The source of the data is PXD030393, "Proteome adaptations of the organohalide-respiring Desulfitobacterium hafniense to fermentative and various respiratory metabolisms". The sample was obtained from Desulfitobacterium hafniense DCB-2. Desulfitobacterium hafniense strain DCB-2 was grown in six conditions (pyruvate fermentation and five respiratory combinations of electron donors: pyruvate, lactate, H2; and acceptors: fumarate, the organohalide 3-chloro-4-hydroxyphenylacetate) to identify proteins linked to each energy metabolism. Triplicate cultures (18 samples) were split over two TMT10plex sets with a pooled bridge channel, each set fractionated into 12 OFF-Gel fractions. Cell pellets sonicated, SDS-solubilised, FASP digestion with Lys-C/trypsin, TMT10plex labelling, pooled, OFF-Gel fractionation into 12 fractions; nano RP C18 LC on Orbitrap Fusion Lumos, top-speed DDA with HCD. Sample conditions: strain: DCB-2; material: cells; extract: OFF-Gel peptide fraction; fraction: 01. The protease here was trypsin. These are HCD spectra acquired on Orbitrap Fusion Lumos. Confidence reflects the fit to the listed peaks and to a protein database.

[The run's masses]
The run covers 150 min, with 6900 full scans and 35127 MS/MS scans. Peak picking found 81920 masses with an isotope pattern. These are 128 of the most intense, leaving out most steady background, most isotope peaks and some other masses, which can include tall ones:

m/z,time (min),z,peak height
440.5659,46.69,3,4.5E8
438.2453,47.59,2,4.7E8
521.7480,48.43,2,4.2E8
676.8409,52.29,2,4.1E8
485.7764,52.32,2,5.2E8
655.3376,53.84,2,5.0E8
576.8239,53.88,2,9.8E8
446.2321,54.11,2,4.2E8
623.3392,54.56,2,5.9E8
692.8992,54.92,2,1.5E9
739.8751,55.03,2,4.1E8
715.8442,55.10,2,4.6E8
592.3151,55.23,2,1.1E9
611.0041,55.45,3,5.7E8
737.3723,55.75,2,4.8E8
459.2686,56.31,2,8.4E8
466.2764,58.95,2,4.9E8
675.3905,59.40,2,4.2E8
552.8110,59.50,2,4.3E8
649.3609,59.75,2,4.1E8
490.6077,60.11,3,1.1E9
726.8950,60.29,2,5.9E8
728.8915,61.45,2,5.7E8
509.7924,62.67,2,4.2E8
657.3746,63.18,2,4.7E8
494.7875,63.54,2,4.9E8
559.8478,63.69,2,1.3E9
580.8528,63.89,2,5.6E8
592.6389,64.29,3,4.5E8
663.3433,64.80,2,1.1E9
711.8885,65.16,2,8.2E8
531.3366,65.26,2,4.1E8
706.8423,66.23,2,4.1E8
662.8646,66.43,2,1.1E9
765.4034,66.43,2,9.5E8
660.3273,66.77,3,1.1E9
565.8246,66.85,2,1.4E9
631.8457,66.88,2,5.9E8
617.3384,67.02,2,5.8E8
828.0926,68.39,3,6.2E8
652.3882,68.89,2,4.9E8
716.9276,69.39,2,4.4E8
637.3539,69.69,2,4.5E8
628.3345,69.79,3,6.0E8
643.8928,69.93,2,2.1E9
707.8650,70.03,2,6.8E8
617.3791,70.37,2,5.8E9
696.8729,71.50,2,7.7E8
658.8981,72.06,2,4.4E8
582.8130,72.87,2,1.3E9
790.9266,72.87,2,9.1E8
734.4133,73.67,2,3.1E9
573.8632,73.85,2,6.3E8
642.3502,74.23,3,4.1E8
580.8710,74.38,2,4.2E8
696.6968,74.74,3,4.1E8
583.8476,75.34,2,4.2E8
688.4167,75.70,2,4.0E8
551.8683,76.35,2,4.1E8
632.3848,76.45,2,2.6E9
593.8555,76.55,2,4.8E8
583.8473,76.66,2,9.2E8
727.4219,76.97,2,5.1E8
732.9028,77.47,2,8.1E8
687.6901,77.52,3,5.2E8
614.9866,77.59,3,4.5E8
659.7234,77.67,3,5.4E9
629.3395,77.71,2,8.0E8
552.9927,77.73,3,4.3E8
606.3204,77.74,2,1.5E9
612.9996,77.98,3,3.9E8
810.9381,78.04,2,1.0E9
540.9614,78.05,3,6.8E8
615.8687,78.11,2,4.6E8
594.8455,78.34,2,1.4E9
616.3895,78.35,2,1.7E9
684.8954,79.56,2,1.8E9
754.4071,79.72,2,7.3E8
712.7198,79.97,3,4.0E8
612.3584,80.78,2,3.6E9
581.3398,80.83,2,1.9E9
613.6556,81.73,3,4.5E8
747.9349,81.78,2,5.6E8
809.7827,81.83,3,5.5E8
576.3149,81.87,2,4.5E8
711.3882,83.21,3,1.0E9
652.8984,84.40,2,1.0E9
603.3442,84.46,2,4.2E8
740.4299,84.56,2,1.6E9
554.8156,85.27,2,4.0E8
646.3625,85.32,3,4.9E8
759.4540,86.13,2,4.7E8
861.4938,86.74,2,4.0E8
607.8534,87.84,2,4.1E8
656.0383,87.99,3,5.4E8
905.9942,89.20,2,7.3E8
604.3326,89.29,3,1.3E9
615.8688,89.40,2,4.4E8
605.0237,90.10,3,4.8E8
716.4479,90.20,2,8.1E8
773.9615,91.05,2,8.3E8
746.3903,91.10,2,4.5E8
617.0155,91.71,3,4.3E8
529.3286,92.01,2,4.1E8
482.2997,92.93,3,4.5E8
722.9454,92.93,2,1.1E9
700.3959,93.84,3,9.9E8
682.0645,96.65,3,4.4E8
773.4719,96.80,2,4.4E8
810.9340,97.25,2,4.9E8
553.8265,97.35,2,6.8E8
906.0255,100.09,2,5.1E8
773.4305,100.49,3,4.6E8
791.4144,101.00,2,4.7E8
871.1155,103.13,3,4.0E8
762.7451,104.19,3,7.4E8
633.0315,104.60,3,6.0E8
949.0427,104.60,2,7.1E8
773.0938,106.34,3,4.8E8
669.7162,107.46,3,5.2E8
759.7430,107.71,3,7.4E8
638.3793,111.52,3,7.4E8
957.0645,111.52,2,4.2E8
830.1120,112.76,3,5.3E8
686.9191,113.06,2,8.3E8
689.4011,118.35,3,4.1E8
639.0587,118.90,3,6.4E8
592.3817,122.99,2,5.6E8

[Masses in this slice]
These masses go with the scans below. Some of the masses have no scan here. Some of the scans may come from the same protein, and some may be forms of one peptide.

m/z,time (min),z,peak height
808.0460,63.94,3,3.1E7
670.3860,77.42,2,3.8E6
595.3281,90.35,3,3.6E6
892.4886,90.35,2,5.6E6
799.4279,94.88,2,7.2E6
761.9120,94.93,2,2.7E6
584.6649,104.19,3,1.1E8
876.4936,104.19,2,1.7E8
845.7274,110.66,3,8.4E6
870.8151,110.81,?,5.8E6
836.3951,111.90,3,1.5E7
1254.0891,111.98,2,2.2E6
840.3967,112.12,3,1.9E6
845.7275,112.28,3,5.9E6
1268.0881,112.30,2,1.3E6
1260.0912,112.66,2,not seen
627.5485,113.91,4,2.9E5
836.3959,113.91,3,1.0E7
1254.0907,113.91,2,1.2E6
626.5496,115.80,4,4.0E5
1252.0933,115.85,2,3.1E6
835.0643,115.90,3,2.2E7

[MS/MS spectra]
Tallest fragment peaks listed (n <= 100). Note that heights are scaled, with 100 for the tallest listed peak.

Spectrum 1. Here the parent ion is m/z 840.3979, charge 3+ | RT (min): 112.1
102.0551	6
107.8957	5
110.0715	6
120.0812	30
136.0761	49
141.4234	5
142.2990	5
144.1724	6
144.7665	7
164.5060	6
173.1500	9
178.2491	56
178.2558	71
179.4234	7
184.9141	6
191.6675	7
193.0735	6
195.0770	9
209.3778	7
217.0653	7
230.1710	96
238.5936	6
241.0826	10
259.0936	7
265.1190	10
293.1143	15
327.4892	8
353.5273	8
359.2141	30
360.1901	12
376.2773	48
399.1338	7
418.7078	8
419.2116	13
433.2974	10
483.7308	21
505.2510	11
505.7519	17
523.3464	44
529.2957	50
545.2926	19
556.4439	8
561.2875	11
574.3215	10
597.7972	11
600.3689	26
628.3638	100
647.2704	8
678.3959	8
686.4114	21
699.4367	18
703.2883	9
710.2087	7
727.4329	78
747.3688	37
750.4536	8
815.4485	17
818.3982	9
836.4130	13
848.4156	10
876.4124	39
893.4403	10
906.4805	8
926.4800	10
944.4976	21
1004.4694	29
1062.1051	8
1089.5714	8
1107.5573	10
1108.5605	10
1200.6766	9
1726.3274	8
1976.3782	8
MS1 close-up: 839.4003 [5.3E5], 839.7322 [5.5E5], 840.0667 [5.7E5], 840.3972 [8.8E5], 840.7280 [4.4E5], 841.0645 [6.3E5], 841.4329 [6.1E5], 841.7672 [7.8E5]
Match: [+229.1629]-EWW[+15.9949]EQM[+15.9949]NFYEEYFK[+229.1629]
Reliability: tentative
Lower-ranked matches: [+229.1629]-EW[+15.9949]WEQM[+15.9949]NFYEEYFK[+229.1629] (doubtful)
Protein: Peptidoglycan-binding LysM (Dhaf_2242, B8FSR2), if the peptide is right
Peaks accounted for, taking the likeliest candidate: 376.2773 is y1, 523.3464 is y2, 686.4114 is y3, 815.4485 is y4, 944.4976 is y5, 1107.5573 is y6, 359.2141 is b1, 545.2926 is b2, 747.3688 is b3, 876.4124 is b4, 1004.4694 is b5, 926.4800 is y5-H2O, 848.4156 is a4, 102.0551 is imm E, 120.0812 is imm F, 136.0761 is imm Y, 230.1710 is cleaved tag, 1108.5605 is y6 iso1

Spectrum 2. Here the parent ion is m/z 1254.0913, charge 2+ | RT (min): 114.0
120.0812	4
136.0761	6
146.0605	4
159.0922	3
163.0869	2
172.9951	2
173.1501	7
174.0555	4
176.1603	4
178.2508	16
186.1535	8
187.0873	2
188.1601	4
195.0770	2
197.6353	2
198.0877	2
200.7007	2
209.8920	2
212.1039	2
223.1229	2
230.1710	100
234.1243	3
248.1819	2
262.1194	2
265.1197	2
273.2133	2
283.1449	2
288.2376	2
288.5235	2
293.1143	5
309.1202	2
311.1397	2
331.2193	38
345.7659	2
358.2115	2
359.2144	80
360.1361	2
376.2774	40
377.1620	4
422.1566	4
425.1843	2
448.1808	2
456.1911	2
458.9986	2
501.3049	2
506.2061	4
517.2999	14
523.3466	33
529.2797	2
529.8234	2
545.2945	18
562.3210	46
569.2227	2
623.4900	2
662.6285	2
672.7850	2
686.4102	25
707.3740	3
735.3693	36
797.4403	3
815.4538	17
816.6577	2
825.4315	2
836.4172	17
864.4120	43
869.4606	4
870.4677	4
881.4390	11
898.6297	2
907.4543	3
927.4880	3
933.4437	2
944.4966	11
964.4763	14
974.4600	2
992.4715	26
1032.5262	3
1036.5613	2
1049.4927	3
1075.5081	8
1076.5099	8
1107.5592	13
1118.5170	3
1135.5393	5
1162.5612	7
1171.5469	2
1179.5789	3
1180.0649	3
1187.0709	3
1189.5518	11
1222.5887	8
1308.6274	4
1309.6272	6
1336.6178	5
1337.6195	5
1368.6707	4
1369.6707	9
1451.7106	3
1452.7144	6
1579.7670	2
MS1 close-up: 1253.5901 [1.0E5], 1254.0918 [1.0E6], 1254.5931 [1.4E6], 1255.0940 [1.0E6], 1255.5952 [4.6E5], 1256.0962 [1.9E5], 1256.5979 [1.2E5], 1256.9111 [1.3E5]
Match: [+229.1629]-EWW[+3.9949]EQM[+15.9949]NFYEEYFK[+229.1629]
Reliability: fairly confident
Protein: Peptidoglycan-binding LysM (Dhaf_2242, B8FSR2)
Peaks accounted for: 376.2774 is y1, 523.3466 is y2, 686.4102 is y3, 815.4538 is y4, 944.4966 is y5, 1107.5592 is y6, 1368.6707 is y8, 359.2144 is b1, 545.2945 is b2, 735.3693 is b3, 864.4120 is b4, 992.4715 is b5, 797.4403 is y4-H2O, 1451.7106 is y9-CH4SO, 1579.7670 is y10-CH4SO, 974.4600 is b5-H2O, 1075.5081 is b6-CH4SO, 1189.5518 is b7-CH4SO, 1336.6178 is b8-CH4SO, 331.2193 is a1, 517.2999 is a2, 707.3740 is a3, 836.4172 is a4, 964.4763 is a5, 234.1243 is NF-CO internal, 262.1194 is NF internal, 265.1197 is YE-CO internal, 283.1449 is FY-CO internal, 293.1143 is YE internal, 311.1397 is FY internal, 377.1620 is WW[+3.9949] internal, 422.1566 is YEE internal, 425.1843 is NFY internal, 506.2061 is WW[+3.9949]E internal, 569.2227 is FYEE internal, 120.0812 is imm F, 136.0761 is imm Y, 159.0922 is imm W, 230.1710 is cleaved tag, 1076.5099 is b6-CH4SO iso1, 1337.6195 is b8-CH4SO iso1, 1452.7144 is y9-CH4SO iso1

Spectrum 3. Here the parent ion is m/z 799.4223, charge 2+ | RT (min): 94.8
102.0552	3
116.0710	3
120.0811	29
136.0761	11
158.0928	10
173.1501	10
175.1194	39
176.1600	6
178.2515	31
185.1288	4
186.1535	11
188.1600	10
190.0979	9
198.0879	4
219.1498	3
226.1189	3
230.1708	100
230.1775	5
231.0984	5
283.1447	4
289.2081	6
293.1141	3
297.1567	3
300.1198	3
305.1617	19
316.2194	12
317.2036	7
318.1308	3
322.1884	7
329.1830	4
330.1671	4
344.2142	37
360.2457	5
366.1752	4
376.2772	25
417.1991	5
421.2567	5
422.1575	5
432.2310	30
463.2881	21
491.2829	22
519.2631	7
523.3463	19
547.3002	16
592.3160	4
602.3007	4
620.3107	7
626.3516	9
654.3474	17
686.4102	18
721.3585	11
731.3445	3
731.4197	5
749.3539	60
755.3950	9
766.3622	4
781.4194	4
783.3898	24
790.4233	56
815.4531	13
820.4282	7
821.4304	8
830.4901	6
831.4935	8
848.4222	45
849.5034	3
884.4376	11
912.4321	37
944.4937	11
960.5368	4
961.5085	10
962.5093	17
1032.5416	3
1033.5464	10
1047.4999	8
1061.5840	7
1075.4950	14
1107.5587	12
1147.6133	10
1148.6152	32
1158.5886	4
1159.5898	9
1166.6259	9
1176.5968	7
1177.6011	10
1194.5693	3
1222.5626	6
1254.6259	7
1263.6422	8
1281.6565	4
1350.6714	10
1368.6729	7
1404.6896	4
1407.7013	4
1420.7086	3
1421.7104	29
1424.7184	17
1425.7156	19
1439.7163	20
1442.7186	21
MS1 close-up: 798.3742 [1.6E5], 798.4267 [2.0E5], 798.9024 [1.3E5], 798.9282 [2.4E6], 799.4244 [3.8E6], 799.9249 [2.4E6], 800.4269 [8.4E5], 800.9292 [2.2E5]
Compared with scan 2, the neutral mass is about 909.34 Da lighter. Recurring here: that scan's y1, y2, y3, y4, y5 and y6.
Match: [+229.1629]-NFYEEYFK[+229.1629]
Reliability: confident
Protein: Peptidoglycan-binding LysM (Dhaf_2242, B8FSR2)
Peaks accounted for: 376.2772 is y1, 523.3463 is y2, 686.4102 is y3, 815.4531 is y4, 944.4937 is y5, 1107.5587 is y6, 1254.6259 is y7, 344.2142 is b1, 491.2829 is b2, 654.3474 is b3, 783.3898 is b4, 912.4321 is b5, 1075.4950 is b6, 1222.5626 is b7, 766.3622 is b4-NH3, 316.2194 is a1, 463.2881 is a2, 626.3516 is a3, 755.3950 is a4, 884.4376 is a5, 1047.4999 is a6, 1194.5693 is a7, 790.4233 is precursor-H2O^2, 422.1575 is YEE internal, 102.0552 is imm E, 120.0811 is imm F, 136.0761 is imm Y, 230.1708 is cleaved tag

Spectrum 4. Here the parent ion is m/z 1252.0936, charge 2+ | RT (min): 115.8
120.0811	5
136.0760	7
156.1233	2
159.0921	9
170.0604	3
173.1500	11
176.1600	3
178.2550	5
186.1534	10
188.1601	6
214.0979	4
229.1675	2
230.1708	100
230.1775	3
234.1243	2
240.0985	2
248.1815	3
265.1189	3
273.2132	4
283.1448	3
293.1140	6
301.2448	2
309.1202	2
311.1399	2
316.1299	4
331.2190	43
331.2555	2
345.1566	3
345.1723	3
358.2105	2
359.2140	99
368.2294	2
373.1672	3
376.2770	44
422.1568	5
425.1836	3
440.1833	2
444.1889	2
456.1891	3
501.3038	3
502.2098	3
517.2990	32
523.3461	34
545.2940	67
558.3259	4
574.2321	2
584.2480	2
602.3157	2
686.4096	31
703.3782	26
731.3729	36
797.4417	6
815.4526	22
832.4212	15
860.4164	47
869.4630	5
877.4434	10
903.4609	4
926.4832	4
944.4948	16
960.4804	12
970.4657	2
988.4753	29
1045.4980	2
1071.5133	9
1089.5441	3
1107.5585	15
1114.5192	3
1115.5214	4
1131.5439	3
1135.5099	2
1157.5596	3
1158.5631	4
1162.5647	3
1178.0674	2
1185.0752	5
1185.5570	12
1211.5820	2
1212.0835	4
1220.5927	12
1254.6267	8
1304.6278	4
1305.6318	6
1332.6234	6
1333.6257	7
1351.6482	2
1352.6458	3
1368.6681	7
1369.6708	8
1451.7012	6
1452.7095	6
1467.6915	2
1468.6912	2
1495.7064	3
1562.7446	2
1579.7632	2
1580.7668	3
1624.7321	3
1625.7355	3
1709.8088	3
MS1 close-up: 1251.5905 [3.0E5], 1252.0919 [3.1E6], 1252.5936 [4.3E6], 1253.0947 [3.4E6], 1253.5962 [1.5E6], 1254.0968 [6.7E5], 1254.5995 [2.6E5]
Compared with scan 2, this peptide measures about 4.00 Da lighter. Shared peaks include that scan's b2, y1, y2, y3, y4, y5, y6 and y8. Shifted by that mass: that scan's b3 to 731.3729, b4 to 860.4164, b5 to 988.4753.
Match: [+229.1629]-EWWEQM[+15.9949]NFYEEYFK[+229.1629]
Reliability: confident
Protein: Peptidoglycan-binding LysM (Dhaf_2242, B8FSR2)
Peaks accounted for: 376.2770 is y1, 523.3461 is y2, 686.4096 is y3, 815.4526 is y4, 944.4948 is y5, 1107.5585 is y6, 1254.6267 is y7, 1368.6681 is y8, 359.2140 is b1, 545.2940 is b2, 731.3729 is b3, 860.4164 is b4, 988.4753 is b5, 1135.5099 is b6, 797.4417 is y4-H2O, 926.4832 is y5-H2O, 1089.5441 is y6-H2O, 1351.6482 is y8-NH3, 1451.7012 is y9-CH4SO, 1579.7632 is y10-CH4SO, 970.4657 is b5-H2O, 1071.5133 is b6-CH4SO, 1185.5570 is b7-CH4SO, 1332.6234 is b8-CH4SO, 1624.7321 is b10-CH4SO, 331.2190 is a1, 517.2990 is a2, 703.3782 is a3, 832.4212 is a4, 960.4804 is a5, 265.1189 is YE-CO internal, 283.1448 is FY-CO internal, 293.1140 is YE internal, 311.1399 is FY internal, 316.1299 is WE internal, 345.1723 is WW-CO internal, 373.1672 is WW internal, 422.1568 is YEE internal, 425.1836 is NFY internal, 440.1833 is FYE internal, 444.1889 is WEQ internal, 502.2098 is WWE internal, 120.0811 is imm F, 136.0760 is imm Y, 159.0921 is imm W, 230.1708 is cleaved tag, 1333.6257 is b8-CH4SO iso1, 1352.6458 is y8-NH3 iso1, 1369.6708 is y8 iso1, 1452.7095 is y9-CH4SO iso1, 1580.7668 is y10-CH4SO iso1, 1625.7355 is b10-CH4SO iso1

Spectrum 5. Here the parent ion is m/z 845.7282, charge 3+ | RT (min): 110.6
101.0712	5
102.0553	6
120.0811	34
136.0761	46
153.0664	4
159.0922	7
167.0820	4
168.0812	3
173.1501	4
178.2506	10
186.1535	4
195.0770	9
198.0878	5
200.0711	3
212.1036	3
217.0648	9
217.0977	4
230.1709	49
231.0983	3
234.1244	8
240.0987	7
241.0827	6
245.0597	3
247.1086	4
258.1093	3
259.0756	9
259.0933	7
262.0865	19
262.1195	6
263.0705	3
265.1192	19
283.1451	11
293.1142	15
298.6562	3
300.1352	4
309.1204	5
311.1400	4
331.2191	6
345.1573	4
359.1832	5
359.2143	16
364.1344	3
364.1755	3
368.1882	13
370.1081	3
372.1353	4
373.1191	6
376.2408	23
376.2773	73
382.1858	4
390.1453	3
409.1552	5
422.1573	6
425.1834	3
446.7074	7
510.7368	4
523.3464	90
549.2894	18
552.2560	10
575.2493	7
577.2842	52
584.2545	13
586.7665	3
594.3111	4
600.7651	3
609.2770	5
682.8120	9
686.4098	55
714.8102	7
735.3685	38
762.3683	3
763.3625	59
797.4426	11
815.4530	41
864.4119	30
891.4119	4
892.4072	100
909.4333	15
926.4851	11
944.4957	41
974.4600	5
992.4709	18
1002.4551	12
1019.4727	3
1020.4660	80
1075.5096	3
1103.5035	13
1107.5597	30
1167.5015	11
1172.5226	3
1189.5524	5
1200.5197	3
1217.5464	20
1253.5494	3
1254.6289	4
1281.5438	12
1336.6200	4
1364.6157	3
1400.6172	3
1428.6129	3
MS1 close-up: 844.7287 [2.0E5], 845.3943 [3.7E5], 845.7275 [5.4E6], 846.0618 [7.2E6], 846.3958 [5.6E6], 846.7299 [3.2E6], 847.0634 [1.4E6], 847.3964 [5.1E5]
Against scan 4, this peptide measures about 31.99 Da heavier. Recurring here: that scan's b1, y1, y2, y3, y4, y5, y6 and y7. Moved by the same mass: scan 4's b2 to 577.2842, b3 to 763.3625, b4 to 892.4072, b5 to 1020.4660, b6 to 1167.5015.
Match: [+229.1629]-EW[+31.9898]WEQM[+15.9949]NFYEEYFK[+229.1629]
Reliability: fairly confident
Protein: Peptidoglycan-binding LysM (Dhaf_2242, B8FSR2)
Peaks accounted for: 376.2773 is y1, 523.3464 is y2, 686.4098 is y3, 815.4530 is y4, 944.4957 is y5, 1107.5597 is y6, 1254.6289 is y7, 359.2143 is b1, 577.2842 is b2, 763.3625 is b3, 892.4072 is b4, 1020.4660 is b5, 1167.5015 is b6, 1281.5438 is b7, 1428.6129 is b8, 797.4426 is y4-H2O, 926.4851 is y5-H2O, 1002.4551 is b5-H2O, 1103.5035 is b6-CH4SO, 1217.5464 is b7-CH4SO, 1364.6157 is b8-CH4SO, 331.2191 is a1, 549.2894 is a2, 735.3685 is a3, 864.4119 is a4, 992.4709 is a5, 1253.5494 is a7, 1400.6172 is a8, 231.0983 is EE-CO internal, 234.1244 is NF-CO internal, 240.0987 is EQ-H2O internal, 241.0827 is EE-H2O internal, 258.1093 is EQ internal, 259.0933 is EE internal, 262.0865 is M[+15.9949]N internal, 262.1195 is NF internal, 265.1192 is YE-CO internal, 283.1451 is FY-CO internal, 293.1142 is YE internal, 311.1400 is FY internal, 390.1453 is QM[+15.9949]N internal, 409.1552 is M[+15.9949]NF internal, 422.1573 is YEE internal, 425.1834 is NFY internal, 101.0712 is imm Q, 102.0553 is imm E, 120.0811 is imm F, 136.0761 is imm Y, 159.0922 is imm W, 230.1709 is cleaved tag

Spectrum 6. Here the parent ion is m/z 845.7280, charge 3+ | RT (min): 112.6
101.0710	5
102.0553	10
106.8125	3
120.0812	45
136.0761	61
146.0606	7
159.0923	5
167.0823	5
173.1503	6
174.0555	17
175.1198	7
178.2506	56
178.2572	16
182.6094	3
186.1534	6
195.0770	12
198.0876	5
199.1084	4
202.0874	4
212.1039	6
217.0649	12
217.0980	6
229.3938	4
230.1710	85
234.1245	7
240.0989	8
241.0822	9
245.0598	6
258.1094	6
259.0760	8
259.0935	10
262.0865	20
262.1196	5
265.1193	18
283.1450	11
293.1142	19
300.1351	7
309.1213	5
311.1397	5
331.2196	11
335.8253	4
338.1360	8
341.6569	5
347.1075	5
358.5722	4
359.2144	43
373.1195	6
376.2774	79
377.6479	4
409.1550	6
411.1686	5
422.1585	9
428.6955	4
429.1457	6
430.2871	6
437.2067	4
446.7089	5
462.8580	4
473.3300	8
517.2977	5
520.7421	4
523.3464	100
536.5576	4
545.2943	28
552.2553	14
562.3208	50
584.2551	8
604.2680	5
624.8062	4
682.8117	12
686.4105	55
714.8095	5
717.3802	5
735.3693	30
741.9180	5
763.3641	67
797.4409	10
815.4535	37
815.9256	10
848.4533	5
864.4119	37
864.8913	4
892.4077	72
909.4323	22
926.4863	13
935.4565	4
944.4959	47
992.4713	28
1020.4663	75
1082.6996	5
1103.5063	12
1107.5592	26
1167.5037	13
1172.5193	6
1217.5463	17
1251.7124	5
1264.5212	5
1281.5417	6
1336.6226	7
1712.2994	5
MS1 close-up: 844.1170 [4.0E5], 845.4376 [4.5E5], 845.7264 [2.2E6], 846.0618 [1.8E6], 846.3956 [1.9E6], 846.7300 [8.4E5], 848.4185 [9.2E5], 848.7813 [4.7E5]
Same precursor as scan 5, but 2 min later. A modification may sit on another residue here, which would move the fragments between the two sites. Recurring here: scan 5's b6, b7, y1, y2, y3, y4, y5 and y6.
Match: [+229.1629]-EWW[+31.9898]EQM[+15.9949]NFYEEYFK[+229.1629]
Reliability: fairly confident
Protein: Peptidoglycan-binding LysM (Dhaf_2242, B8FSR2)
Peaks accounted for: 376.2774 is y1, 523.3464 is y2, 686.4105 is y3, 815.4535 is y4, 944.4959 is y5, 1107.5592 is y6, 359.2144 is b1, 545.2943 is b2, 763.3641 is b3, 892.4077 is b4, 1020.4663 is b5, 1167.5037 is b6, 1281.5417 is b7, 797.4409 is y4-H2O, 926.4863 is y5-H2O, 1103.5063 is b6-CH4SO, 1217.5463 is b7-CH4SO, 1264.5212 is b7-NH3, 331.2196 is a1, 517.2977 is a2, 735.3693 is a3, 864.4119 is a4, 992.4713 is a5, 234.1245 is NF-CO internal, 240.0989 is EQ-H2O internal, 241.0822 is EE-H2O internal, 258.1094 is EQ internal, 259.0935 is EE internal, 262.0865 is M[+15.9949]N internal, 262.1196 is NF internal, 265.1193 is YE-CO internal, 283.1450 is FY-CO internal, 293.1142 is YE internal, 311.1397 is FY internal, 409.1550 is M[+15.9949]NF internal, 422.1585 is YEE internal, 101.0710 is imm Q, 102.0553 is imm E, 120.0812 is imm F, 136.0761 is imm Y, 159.0923 is imm W, 230.1710 is cleaved tag

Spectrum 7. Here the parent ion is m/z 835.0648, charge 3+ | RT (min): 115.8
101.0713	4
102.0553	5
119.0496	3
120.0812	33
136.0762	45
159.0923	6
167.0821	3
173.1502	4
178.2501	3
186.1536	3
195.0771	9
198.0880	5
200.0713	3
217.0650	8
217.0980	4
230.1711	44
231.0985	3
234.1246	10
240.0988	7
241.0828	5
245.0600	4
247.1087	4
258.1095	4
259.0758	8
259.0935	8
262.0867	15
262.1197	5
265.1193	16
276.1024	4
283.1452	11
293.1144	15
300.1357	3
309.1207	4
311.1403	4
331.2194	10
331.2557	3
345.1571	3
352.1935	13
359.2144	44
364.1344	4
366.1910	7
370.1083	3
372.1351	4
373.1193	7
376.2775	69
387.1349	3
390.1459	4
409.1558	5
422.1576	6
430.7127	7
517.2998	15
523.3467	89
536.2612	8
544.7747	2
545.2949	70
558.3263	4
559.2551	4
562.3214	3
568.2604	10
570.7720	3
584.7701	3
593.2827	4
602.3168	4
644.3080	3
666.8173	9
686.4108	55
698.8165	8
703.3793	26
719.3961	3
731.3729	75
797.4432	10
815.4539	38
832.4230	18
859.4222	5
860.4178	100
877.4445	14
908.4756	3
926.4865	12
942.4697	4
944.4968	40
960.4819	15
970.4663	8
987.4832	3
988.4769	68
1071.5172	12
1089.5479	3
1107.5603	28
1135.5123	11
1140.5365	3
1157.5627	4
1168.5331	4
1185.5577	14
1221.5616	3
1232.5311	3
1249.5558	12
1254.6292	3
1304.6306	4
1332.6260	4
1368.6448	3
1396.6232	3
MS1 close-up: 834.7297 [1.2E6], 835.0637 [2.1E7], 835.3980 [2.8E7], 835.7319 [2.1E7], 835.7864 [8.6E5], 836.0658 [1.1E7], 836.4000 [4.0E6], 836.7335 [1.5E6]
The same neutral mass as scan 4, at another charge and at about the same time. The peaks in common include that scan's b6, y1, y2, y3, y4, y5, y6 and y7.
Match: [+229.1629]-EWWEQM[+15.9949]NFYEEYFK[+229.1629]
Reliability: confident
Protein: Peptidoglycan-binding LysM (Dhaf_2242, B8FSR2)
Peaks accounted for: 376.2775 is y1, 523.3467 is y2, 686.4108 is y3, 815.4539 is y4, 944.4968 is y5, 1107.5603 is y6, 1254.6292 is y7, 359.2144 is b1, 545.2949 is b2, 731.3729 is b3, 860.4178 is b4, 988.4769 is b5, 1135.5123 is b6, 1249.5558 is b7, 1396.6232 is b8, 797.4432 is y4-H2O, 926.4865 is y5-H2O, 1089.5479 is y6-H2O, 970.4663 is b5-H2O, 1071.5172 is b6-CH4SO, 1185.5577 is b7-CH4SO, 1232.5311 is b7-NH3, 1332.6260 is b8-CH4SO, 331.2194 is a1, 517.2998 is a2, 703.3793 is a3, 832.4230 is a4, 960.4819 is a5, 1221.5616 is a7, 231.0985 is EE-CO internal, 234.1246 is NF-CO internal, 240.0988 is EQ-H2O internal, 241.0828 is EE-H2O internal, 258.1095 is EQ internal, 259.0935 is EE internal, 262.0867 is M[+15.9949]N internal, 262.1197 is NF internal, 265.1193 is YE-CO internal, 276.1024 is QM[+15.9949] internal, 283.1452 is FY-CO internal, 293.1144 is YE internal, 311.1403 is FY internal, 390.1459 is QM[+15.9949]N internal, 409.1558 is M[+15.9949]NF internal, 422.1576 is YEE internal, 101.0713 is imm Q, 102.0553 is imm E, 120.0812 is imm F, 136.0762 is imm Y, 159.0923 is imm W, 230.1711 is cleaved tag

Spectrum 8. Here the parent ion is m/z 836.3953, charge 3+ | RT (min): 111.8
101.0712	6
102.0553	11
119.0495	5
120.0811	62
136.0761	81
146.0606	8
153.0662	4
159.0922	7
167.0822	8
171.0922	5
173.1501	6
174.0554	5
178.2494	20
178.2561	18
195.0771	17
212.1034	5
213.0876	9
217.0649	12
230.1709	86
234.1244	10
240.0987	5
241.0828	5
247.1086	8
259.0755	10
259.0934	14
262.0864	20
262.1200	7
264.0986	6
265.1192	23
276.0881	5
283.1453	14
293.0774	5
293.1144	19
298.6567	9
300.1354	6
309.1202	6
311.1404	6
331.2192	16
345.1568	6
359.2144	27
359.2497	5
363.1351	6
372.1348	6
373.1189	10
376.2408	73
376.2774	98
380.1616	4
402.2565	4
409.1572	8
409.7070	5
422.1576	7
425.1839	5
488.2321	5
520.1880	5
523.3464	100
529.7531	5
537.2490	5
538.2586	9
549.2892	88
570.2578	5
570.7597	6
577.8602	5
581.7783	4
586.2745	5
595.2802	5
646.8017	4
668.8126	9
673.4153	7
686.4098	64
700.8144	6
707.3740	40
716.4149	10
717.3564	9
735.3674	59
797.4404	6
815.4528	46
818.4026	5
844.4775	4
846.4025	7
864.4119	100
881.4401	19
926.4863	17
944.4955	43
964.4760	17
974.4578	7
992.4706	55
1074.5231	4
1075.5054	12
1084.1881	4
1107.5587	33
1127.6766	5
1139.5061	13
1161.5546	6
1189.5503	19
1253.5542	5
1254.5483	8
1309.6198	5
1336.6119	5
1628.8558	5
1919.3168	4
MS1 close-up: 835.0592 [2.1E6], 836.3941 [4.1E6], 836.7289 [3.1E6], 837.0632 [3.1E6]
Same neutral mass as scan 2, at another charge, but 2 min earlier. A modification may sit on another residue here, which would move the fragments between the two sites. The peaks in common include scan 2's b4, b5, y1, y2, y3, y4, y5 and y6.
Match: [+229.1629]-EW[+3.9949]WEQM[+15.9949]NFYEEYFK[+229.1629]
Reliability: fairly confident
Protein: Peptidoglycan-binding LysM (Dhaf_2242, B8FSR2)
Peaks accounted for: 376.2774 is y1, 523.3464 is y2, 686.4098 is y3, 815.4528 is y4, 944.4955 is y5, 1107.5587 is y6, 359.2144 is b1, 549.2892 is b2, 735.3674 is b3, 864.4119 is b4, 992.4706 is b5, 1139.5061 is b6, 1253.5542 is b7, 359.2497 is y1-NH3, 797.4404 is y4-H2O, 926.4863 is y5-H2O, 717.3564 is b3-H2O, 846.4025 is b4-H2O, 974.4578 is b5-H2O, 1075.5054 is b6-CH4SO, 1189.5503 is b7-CH4SO, 1336.6119 is b8-CH4SO, 331.2192 is a1, 707.3740 is a3, 964.4760 is a5, 234.1244 is NF-CO internal, 241.0828 is EE-H2O internal, 259.0934 is EE internal, 262.0864 is M[+15.9949]N internal, 262.1200 is NF internal, 265.1192 is YE-CO internal, 283.1453 is FY-CO internal, 293.1144 is YE internal, 311.1404 is FY internal, 409.1572 is M[+15.9949]NF internal, 422.1576 is YEE internal, 425.1839 is NFY internal, 101.0712 is imm Q, 102.0553 is imm E, 120.0811 is imm F, 136.0761 is imm Y, 159.0922 is imm W, 230.1709 is cleaved tag

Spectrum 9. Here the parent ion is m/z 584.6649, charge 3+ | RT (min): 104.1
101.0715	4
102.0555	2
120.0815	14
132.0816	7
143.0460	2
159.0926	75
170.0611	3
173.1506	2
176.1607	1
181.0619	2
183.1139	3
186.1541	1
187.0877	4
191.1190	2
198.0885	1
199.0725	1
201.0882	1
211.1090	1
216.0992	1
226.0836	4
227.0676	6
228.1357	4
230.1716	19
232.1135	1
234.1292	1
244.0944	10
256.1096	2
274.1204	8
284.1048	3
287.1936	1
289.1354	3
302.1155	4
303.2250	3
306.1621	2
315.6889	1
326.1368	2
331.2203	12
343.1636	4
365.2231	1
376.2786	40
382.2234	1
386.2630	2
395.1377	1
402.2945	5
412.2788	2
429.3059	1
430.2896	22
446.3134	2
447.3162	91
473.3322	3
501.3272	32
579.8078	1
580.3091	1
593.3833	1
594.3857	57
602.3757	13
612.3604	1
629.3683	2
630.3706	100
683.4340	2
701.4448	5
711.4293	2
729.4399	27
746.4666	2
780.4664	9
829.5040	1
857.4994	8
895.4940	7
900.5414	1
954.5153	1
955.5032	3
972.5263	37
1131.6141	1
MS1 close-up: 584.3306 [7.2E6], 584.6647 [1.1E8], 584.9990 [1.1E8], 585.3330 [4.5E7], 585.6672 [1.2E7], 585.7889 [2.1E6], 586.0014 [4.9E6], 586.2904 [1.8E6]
Match: [+229.1629]-TVAEVQDWFAK[+229.1629]
Reliability: confident
Protein: Peptidoglycan-binding LysM (Dhaf_2242, B8FSR2)
Peaks accounted for: 376.2786 is y1, 447.3162 is y2, 594.3857 is y3, 780.4664 is y4, 895.4940 is y5, 331.2203 is b1, 430.2896 is b2, 501.3272 is b3, 630.3706 is b4, 729.4399 is b5, 857.4994 is b6, 972.5263 is b7, 429.3059 is y2-H2O, 382.2234 is y4-NH3^2, 412.2788 is b2-H2O, 612.3604 is b4-H2O, 711.4293 is b5-H2O, 954.5153 is b7-H2O, 955.5032 is b7-NH3, 303.2250 is a1, 402.2945 is a2, 473.3322 is a3, 602.3757 is a4, 701.4448 is a5, 829.5040 is a6, 201.0882 is AE internal, 216.0992 is QD-CO internal, 228.1357 is VQ internal, 244.0944 is QD internal, 274.1204 is DW-CO internal, 302.1155 is DW internal, 343.1636 is VQD internal, 101.0715 is imm Q, 102.0555 is imm E, 120.0815 is imm F, 159.0926 is imm W, 230.1716 is cleaved tag

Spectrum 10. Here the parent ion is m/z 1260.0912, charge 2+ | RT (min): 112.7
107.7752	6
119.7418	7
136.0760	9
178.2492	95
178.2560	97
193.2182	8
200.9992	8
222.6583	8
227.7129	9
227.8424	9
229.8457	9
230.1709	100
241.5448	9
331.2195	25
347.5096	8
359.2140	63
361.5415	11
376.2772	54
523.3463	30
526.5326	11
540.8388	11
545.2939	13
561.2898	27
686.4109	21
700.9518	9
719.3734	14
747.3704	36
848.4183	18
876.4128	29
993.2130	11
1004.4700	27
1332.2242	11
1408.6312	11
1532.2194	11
Match: [+229.1629]-EW[+15.9949]WEQM[+15.9949]NFYEEYFK[+229.1629]
Reliability: doubtful
Lower-ranked matches: [+229.1629]-EWW[+15.9949]EQM[+15.9949]NFYEEYFK[+229.1629] (doubtful)
Protein: Peptidoglycan-binding LysM (Dhaf_2242, B8FSR2), if the peptide is right
Peaks accounted for, taking the likeliest candidate: 376.2772 is y1, 523.3463 is y2, 686.4109 is y3, 359.2140 is b1, 561.2898 is b2, 747.3704 is b3, 876.4128 is b4, 1004.4700 is b5, 331.2195 is a1, 719.3734 is a3, 848.4183 is a4, 136.0760 is imm Y, 230.1709 is cleaved tag

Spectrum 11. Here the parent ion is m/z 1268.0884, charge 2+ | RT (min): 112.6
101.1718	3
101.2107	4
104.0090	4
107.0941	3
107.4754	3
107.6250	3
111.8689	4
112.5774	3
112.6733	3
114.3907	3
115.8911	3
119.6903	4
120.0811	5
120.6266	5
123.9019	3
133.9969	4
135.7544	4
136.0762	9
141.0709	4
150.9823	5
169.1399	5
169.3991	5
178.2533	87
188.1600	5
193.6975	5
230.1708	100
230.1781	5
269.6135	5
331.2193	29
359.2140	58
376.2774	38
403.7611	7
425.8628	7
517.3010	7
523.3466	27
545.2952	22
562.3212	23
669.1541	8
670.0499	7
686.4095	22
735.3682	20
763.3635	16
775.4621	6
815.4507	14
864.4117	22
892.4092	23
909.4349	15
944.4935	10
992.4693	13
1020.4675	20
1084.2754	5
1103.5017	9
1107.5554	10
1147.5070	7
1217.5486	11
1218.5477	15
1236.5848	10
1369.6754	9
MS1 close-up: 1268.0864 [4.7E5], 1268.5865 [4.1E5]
The same neutral mass as scan 6, in a different charge state and at about the same time. The peaks in common include that scan's b4, b5, y1, y2, y3, y4, y5 and y6.
Match: [+229.1629]-EWW[+31.9898]EQM[+15.9949]NFYEEYFK[+229.1629]
Reliability: fairly confident
Protein: Peptidoglycan-binding LysM (Dhaf_2242, B8FSR2)
Peaks accounted for: 376.2774 is y1, 523.3466 is y2, 686.4095 is y3, 815.4507 is y4, 944.4935 is y5, 1107.5554 is y6, 359.2140 is b1, 545.2952 is b2, 763.3635 is b3, 892.4092 is b4, 1020.4675 is b5, 1103.5017 is b6-CH4SO, 1217.5486 is b7-CH4SO, 331.2193 is a1, 517.3010 is a2, 735.3682 is a3, 864.4117 is a4, 992.4693 is a5, 120.0811 is imm F, 136.0762 is imm Y, 230.1708 is cleaved tag, 1218.5477 is b7-CH4SO iso1

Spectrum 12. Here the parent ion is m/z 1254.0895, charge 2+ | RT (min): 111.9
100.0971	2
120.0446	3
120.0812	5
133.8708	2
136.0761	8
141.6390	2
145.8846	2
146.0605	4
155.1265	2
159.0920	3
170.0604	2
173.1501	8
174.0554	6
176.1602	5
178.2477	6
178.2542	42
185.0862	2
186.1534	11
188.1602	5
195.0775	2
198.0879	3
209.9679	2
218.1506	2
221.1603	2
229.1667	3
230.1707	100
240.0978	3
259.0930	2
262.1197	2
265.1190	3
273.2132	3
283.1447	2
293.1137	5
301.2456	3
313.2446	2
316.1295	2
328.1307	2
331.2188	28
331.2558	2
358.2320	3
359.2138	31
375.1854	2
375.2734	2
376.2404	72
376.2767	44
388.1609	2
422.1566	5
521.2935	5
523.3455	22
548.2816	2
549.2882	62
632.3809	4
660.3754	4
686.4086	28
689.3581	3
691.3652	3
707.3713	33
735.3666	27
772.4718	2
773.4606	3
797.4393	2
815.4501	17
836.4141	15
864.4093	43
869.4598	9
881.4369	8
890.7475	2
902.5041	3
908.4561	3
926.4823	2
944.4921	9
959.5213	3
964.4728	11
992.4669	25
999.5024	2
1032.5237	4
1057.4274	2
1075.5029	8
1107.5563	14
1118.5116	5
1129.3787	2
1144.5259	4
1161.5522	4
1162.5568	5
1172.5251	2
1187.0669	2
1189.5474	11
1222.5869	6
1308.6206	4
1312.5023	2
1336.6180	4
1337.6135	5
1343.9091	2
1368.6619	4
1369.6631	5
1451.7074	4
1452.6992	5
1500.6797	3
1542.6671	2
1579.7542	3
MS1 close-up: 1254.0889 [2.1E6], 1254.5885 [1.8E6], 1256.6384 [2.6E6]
The same neutral mass as scan 8, in a different charge state and at about the same time. Shared peaks include that scan's b4, b5, y1, y2, y3, y4, y5 and y6.
Match: [+229.1629]-EW[+3.9949]WEQM[+15.9949]NFYEEYFK[+229.1629]
Reliability: fairly confident
Protein: Peptidoglycan-binding LysM (Dhaf_2242, B8FSR2)
Peaks accounted for: 376.2767 is y1, 523.3455 is y2, 686.4086 is y3, 815.4501 is y4, 944.4921 is y5, 1107.5563 is y6, 1368.6619 is y8, 359.2138 is b1, 549.2882 is b2, 735.3666 is b3, 864.4093 is b4, 992.4669 is b5, 797.4393 is y4-H2O, 926.4823 is y5-H2O, 1451.7074 is y9-CH4SO, 1579.7542 is y10-CH4SO, 1075.5029 is b6-CH4SO, 1189.5474 is b7-CH4SO, 1336.6180 is b8-CH4SO, 331.2188 is a1, 521.2935 is a2, 707.3713 is a3, 836.4141 is a4, 964.4728 is a5, 259.0930 is EE internal, 262.1197 is NF internal, 265.1190 is YE-CO internal, 293.1137 is YE internal, 316.1295 is WE internal, 422.1566 is YEE internal, 120.0812 is imm F, 136.0761 is imm Y, 159.0920 is imm W, 230.1707 is cleaved tag, 1337.6135 is b8-CH4SO iso1, 1369.6631 is y8 iso1, 1452.6992 is y9-CH4SO iso1

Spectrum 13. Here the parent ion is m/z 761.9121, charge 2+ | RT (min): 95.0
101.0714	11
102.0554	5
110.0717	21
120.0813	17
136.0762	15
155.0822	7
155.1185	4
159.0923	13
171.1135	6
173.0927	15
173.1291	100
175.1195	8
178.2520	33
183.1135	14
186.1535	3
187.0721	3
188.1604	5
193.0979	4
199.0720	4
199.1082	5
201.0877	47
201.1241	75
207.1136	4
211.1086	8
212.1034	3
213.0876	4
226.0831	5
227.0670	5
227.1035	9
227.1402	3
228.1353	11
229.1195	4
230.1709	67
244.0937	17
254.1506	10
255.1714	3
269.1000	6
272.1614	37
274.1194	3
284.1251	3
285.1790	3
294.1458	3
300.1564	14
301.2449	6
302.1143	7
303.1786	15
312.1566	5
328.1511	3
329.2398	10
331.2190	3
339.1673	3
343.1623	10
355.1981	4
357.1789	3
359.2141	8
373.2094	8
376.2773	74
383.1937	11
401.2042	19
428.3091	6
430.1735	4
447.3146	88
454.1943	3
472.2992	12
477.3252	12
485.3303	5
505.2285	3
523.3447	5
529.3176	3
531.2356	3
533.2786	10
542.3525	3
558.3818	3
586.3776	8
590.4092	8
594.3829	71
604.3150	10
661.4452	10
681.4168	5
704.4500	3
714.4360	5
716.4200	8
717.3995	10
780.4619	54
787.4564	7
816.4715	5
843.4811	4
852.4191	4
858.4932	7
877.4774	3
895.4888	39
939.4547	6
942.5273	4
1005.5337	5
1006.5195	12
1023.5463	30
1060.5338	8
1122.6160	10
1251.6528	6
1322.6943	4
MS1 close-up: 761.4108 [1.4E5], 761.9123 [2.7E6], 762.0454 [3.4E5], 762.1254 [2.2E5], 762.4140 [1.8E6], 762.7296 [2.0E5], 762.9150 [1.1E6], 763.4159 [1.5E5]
Compared with scan 9, this peptide measures about 229.16 Da lighter. The peaks in common include scan 9's y1, y2, y3, y4 and y5. Shifted by that mass: that scan's b2 to 201.1241, b3 to 272.1614, b4 to 401.2042.
Match: TVAEVQDWFAK[+229.1629]
Reliability: confident
Protein: Peptidoglycan-binding LysM (Dhaf_2242, B8FSR2)
Peaks accounted for: 376.2773 is y1, 447.3146 is y2, 594.3829 is y3, 780.4619 is y4, 895.4888 is y5, 1023.5463 is y6, 1122.6160 is y7, 1251.6528 is y8, 1322.6943 is y9, 201.1241 is b2, 272.1614 is b3, 401.2042 is b4, 877.4774 is y5-H2O, 1005.5337 is y6-H2O, 1006.5195 is y6-NH3, 183.1135 is b2-H2O, 254.1506 is b3-H2O, 383.1937 is b4-H2O, 173.1291 is a2, 373.2094 is a4, 171.1135 is VA internal, 173.0927 is AE-CO internal, 201.0877 is AE internal, 211.1086 is EV-H2O internal, 228.1353 is VQ internal, 229.1195 is EV internal, 244.0937 is QD internal, 274.1194 is DW-CO internal, 300.1564 is VAE internal, 302.1143 is DW internal, 339.1673 is EVQ-H2O internal, 343.1623 is VQD internal, 357.1789 is EVQ internal, 430.1735 is QDW internal, 101.0714 is imm Q, 102.0554 is imm E, 120.0813 is imm F, 159.0923 is imm W, 230.1709 is cleaved tag

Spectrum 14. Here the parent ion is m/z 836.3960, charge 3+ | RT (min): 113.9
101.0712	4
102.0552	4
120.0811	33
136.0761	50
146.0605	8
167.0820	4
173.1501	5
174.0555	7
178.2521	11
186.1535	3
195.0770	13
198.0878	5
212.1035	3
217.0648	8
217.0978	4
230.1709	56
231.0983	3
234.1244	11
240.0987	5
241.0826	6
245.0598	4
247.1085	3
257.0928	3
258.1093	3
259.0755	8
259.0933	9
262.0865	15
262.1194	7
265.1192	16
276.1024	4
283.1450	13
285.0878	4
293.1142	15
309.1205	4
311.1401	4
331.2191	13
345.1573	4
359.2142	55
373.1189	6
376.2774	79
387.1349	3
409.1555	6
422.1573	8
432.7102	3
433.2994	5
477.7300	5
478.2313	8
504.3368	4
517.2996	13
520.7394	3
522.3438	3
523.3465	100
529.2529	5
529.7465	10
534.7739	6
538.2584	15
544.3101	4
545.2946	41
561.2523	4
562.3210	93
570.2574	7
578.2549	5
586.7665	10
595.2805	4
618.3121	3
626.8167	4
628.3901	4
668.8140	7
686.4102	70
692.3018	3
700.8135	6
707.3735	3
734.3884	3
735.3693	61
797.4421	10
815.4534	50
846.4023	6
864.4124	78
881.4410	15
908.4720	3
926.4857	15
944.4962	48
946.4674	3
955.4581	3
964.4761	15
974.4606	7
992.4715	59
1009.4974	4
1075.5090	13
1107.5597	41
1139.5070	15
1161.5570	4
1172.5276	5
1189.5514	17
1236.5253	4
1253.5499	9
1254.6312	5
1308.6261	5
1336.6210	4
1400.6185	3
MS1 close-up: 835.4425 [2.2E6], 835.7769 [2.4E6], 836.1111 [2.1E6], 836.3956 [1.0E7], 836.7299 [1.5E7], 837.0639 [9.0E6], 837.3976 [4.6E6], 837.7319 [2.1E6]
Same neutral mass as scan 12, in a different charge state, but 2 min later. A modification may sit on another residue here, which would move the fragments between the two sites. The peaks in common include scan 12's b4, b5, y1, y2, y3, y4, y5 and y6.
Match: [+229.1629]-EWW[+3.9949]EQM[+15.9949]NFYEEYFK[+229.1629]
Reliability: fairly confident
Protein: Peptidoglycan-binding LysM (Dhaf_2242, B8FSR2)
Peaks accounted for: 376.2774 is y1, 523.3465 is y2, 686.4102 is y3, 815.4534 is y4, 944.4962 is y5, 1107.5597 is y6, 1254.6312 is y7, 359.2142 is b1, 545.2946 is b2, 735.3693 is b3, 864.4124 is b4, 992.4715 is b5, 1139.5070 is b6, 1253.5499 is b7, 1400.6185 is b8, 797.4421 is y4-H2O, 926.4857 is y5-H2O, 846.4023 is b4-H2O, 974.4606 is b5-H2O, 1075.5090 is b6-CH4SO, 1189.5514 is b7-CH4SO, 1236.5253 is b7-NH3, 1336.6210 is b8-CH4SO, 331.2191 is a1, 517.2996 is a2, 707.3735 is a3, 964.4761 is a5, 231.0983 is EE-CO internal, 234.1244 is NF-CO internal, 240.0987 is EQ-H2O internal, 241.0826 is EE-H2O internal, 258.1093 is EQ internal, 259.0933 is EE internal, 262.0865 is M[+15.9949]N internal, 262.1194 is NF internal, 265.1192 is YE-CO internal, 276.1024 is QM[+15.9949] internal, 283.1450 is FY-CO internal, 293.1142 is YE internal, 311.1401 is FY internal, 409.1555 is M[+15.9949]NF internal, 422.1573 is YEE internal, 101.0712 is imm Q, 102.0552 is imm E, 120.0811 is imm F, 136.0761 is imm Y, 230.1709 is cleaved tag

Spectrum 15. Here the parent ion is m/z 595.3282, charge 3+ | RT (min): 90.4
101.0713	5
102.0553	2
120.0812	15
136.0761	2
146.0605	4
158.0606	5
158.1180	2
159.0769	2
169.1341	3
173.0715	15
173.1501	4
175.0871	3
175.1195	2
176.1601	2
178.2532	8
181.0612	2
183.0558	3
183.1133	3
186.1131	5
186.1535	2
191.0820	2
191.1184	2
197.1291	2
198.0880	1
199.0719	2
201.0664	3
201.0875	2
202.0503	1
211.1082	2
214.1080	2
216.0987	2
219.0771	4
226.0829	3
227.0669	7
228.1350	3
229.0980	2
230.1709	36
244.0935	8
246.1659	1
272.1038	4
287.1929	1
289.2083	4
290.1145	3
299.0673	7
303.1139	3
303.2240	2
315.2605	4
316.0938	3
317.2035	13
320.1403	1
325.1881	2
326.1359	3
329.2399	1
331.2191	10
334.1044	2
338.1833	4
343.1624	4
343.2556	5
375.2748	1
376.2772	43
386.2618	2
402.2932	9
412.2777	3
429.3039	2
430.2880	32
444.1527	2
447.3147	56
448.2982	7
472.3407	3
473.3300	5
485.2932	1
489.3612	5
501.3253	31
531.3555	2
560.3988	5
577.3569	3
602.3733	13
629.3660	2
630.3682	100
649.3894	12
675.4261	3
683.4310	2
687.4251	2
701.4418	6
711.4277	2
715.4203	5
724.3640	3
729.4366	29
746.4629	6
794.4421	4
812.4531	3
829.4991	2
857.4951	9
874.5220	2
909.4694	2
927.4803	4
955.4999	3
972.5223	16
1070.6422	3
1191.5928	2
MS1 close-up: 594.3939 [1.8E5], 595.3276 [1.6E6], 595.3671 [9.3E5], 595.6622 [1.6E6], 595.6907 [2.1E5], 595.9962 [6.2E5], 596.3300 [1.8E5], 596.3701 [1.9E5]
Relative to scan 9, the neutral mass is about 31.99 Da heavier. Shared peaks include that scan's b2, b3, b4, b5, b6, b7, y1 and y2. Moved by the same mass: that scan's y4 to 812.4531, y5 to 927.4803.
Match: [+229.1629]-TVAEVQDW[+31.9898]FAK[+229.1629]
Reliability: fairly confident
Protein: Peptidoglycan-binding LysM (Dhaf_2242, B8FSR2)
Peaks accounted for: 376.2772 is y1, 447.3147 is y2, 812.4531 is y4, 927.4803 is y5, 331.2191 is b1, 430.2880 is b2, 501.3253 is b3, 630.3682 is b4, 729.4366 is b5, 857.4951 is b6, 972.5223 is b7, 429.3039 is y2-H2O, 577.3569 is y3-NH3, 794.4421 is y4-H2O, 909.4694 is y5-H2O, 412.2777 is b2-H2O, 711.4277 is b5-H2O, 955.4999 is b7-NH3, 303.2240 is a1, 402.2932 is a2, 473.3300 is a3, 602.3733 is a4, 701.4418 is a5, 829.4991 is a6, 201.0875 is AE internal, 216.0987 is QD-CO internal, 228.1350 is VQ internal, 244.0935 is QD internal, 334.1044 is DW[+31.9898] internal, 343.1624 is VQD internal, 101.0713 is imm Q, 102.0553 is imm E, 120.0812 is imm F, 230.1709 is cleaved tag

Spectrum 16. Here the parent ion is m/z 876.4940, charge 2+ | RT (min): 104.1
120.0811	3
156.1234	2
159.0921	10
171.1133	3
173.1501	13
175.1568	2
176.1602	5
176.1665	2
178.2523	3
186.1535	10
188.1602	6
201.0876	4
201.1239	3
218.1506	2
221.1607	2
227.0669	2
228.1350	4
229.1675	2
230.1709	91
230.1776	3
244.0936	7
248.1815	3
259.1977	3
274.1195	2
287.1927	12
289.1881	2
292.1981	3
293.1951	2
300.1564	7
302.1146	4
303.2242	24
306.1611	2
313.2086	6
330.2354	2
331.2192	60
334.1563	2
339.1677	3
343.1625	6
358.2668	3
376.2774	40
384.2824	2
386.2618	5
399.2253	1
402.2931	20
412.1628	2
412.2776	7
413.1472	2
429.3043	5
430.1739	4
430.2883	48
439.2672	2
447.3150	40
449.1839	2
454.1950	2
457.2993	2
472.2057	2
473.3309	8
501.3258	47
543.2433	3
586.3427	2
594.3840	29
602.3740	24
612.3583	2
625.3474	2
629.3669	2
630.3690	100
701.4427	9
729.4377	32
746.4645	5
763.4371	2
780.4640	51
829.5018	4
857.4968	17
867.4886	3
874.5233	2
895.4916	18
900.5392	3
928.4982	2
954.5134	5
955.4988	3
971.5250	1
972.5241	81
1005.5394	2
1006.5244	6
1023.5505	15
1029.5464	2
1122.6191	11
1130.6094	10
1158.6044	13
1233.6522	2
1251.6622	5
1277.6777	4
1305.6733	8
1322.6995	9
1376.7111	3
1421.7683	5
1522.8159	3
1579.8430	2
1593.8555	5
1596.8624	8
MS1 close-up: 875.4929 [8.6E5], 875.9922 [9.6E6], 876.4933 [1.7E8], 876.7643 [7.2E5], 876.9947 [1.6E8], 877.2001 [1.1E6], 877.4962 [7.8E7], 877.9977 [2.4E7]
The same neutral mass as scan 9, in a different charge state and at about the same time. Shared peaks include scan 9's b5, b6, b7, y1, y2, y3, y4 and y5.
Match: [+229.1629]-TVAEVQDWFAK[+229.1629]
Reliability: confident
Protein: Peptidoglycan-binding LysM (Dhaf_2242, B8FSR2)
Peaks accounted for: 376.2774 is y1, 447.3150 is y2, 594.3840 is y3, 780.4640 is y4, 895.4916 is y5, 1023.5505 is y6, 1122.6191 is y7, 1251.6622 is y8, 1322.6995 is y9, 1421.7683 is y10, 331.2192 is b1, 430.2883 is b2, 501.3258 is b3, 630.3690 is b4, 729.4377 is b5, 857.4968 is b6, 972.5241 is b7, 1158.6044 is b8, 1305.6733 is b9, 1376.7111 is b10, 358.2668 is y1-H2O, 429.3043 is y2-H2O, 763.4371 is y4-NH3, 1005.5394 is y6-H2O, 1006.5244 is y6-NH3, 1233.6522 is y8-H2O, 412.2776 is b2-H2O, 612.3583 is b4-H2O, 954.5134 is b7-H2O, 955.4988 is b7-NH3, 303.2242 is a1, 402.2931 is a2, 473.3309 is a3, 602.3740 is a4, 701.4427 is a5, 829.5018 is a6, 1130.6094 is a8, 1277.6777 is a9, 867.4886 is precursor-H2O^2, 171.1133 is VA internal, 201.0876 is AE internal, 228.1350 is VQ internal, 244.0936 is QD internal, 274.1195 is DW-CO internal, 300.1564 is VAE internal, 302.1146 is DW internal, 306.1611 is WF-CO internal, 334.1563 is WF internal, 343.1625 is VQD internal, 399.2253 is VAEV internal, 430.1739 is QDW internal, 449.1839 is DWF internal, 472.2057 is EVQD internal, 120.0811 is imm F, 159.0921 is imm W, 230.1709 is cleaved tag

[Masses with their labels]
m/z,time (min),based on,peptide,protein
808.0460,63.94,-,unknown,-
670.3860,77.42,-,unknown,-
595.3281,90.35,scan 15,[+229.1629]-TVAEVQDW[+31.9898]FAK[+229.1629],Peptidoglycan-binding LysM (B8FSR2)
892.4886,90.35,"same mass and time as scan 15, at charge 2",[+229.1629]-TVAEVQDW[+31.9898]FAK[+229.1629],Peptidoglycan-binding LysM (B8FSR2)
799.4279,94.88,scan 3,[+229.1629]-NFYEEYFK[+229.1629],Peptidoglycan-binding LysM (B8FSR2)
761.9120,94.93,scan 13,TVAEVQDWFAK[+229.1629],Peptidoglycan-binding LysM (B8FSR2)
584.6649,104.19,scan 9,[+229.1629]-TVAEVQDWFAK[+229.1629],Peptidoglycan-binding LysM (B8FSR2)
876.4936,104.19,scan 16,[+229.1629]-TVAEVQDWFAK[+229.1629],Peptidoglycan-binding LysM (B8FSR2)
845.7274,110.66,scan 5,[+229.1629]-EW[+31.9898]WEQM[+15.9949]NFYEEYFK[+229.1629],Peptidoglycan-binding LysM (B8FSR2)
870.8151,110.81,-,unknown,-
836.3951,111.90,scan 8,[+229.1629]-EW[+3.9949]WEQM[+15.9949]NFYEEYFK[+229.1629],Peptidoglycan-binding LysM (B8FSR2)
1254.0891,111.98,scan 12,[+229.1629]-EW[+3.9949]WEQM[+15.9949]NFYEEYFK[+229.1629],Peptidoglycan-binding LysM (B8FSR2)
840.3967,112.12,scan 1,[+229.1629]-EWW[+15.9949]EQM[+15.9949]NFYEEYFK[+229.1629] (uncertain),"Peptidoglycan-binding LysM (B8FSR2), if the peptide is right"
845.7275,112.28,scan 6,[+229.1629]-EWW[+31.9898]EQM[+15.9949]NFYEEYFK[+229.1629],Peptidoglycan-binding LysM (B8FSR2)
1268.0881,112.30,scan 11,[+229.1629]-EWW[+31.9898]EQM[+15.9949]NFYEEYFK[+229.1629],Peptidoglycan-binding LysM (B8FSR2)
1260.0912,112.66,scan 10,[+229.1629]-EW[+15.9949]WEQM[+15.9949]NFYEEYFK[+229.1629] (only a guess),"Peptidoglycan-binding LysM (B8FSR2), if the peptide is right"
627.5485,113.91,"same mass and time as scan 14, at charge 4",[+229.1629]-EWW[+3.9949]EQM[+15.9949]NFYEEYFK[+229.1629],Peptidoglycan-binding LysM (B8FSR2)
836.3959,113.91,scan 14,[+229.1629]-EWW[+3.9949]EQM[+15.9949]NFYEEYFK[+229.1629],Peptidoglycan-binding LysM (B8FSR2)
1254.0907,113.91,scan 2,[+229.1629]-EWW[+3.9949]EQM[+15.9949]NFYEEYFK[+229.1629],Peptidoglycan-binding LysM (B8FSR2)
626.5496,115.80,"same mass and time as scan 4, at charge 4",[+229.1629]-EWWEQM[+15.9949]NFYEEYFK[+229.1629],Peptidoglycan-binding LysM (B8FSR2)
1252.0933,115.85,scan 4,[+229.1629]-EWWEQM[+15.9949]NFYEEYFK[+229.1629],Peptidoglycan-binding LysM (B8FSR2)
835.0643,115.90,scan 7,[+229.1629]-EWWEQM[+15.9949]NFYEEYFK[+229.1629],Peptidoglycan-binding LysM (B8FSR2)

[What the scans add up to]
- Scans 2, 3, 4, 5, 6, 7, 8, 9, 11, 12, 13, 14, 15 and 16: 3 peptides of Peptidoglycan-binding LysM (Dhaf_2242, B8FSR2). These scans cover residues 239-252 and 255-265 of its 334 residues. Scans 1 and 10 may belong here too.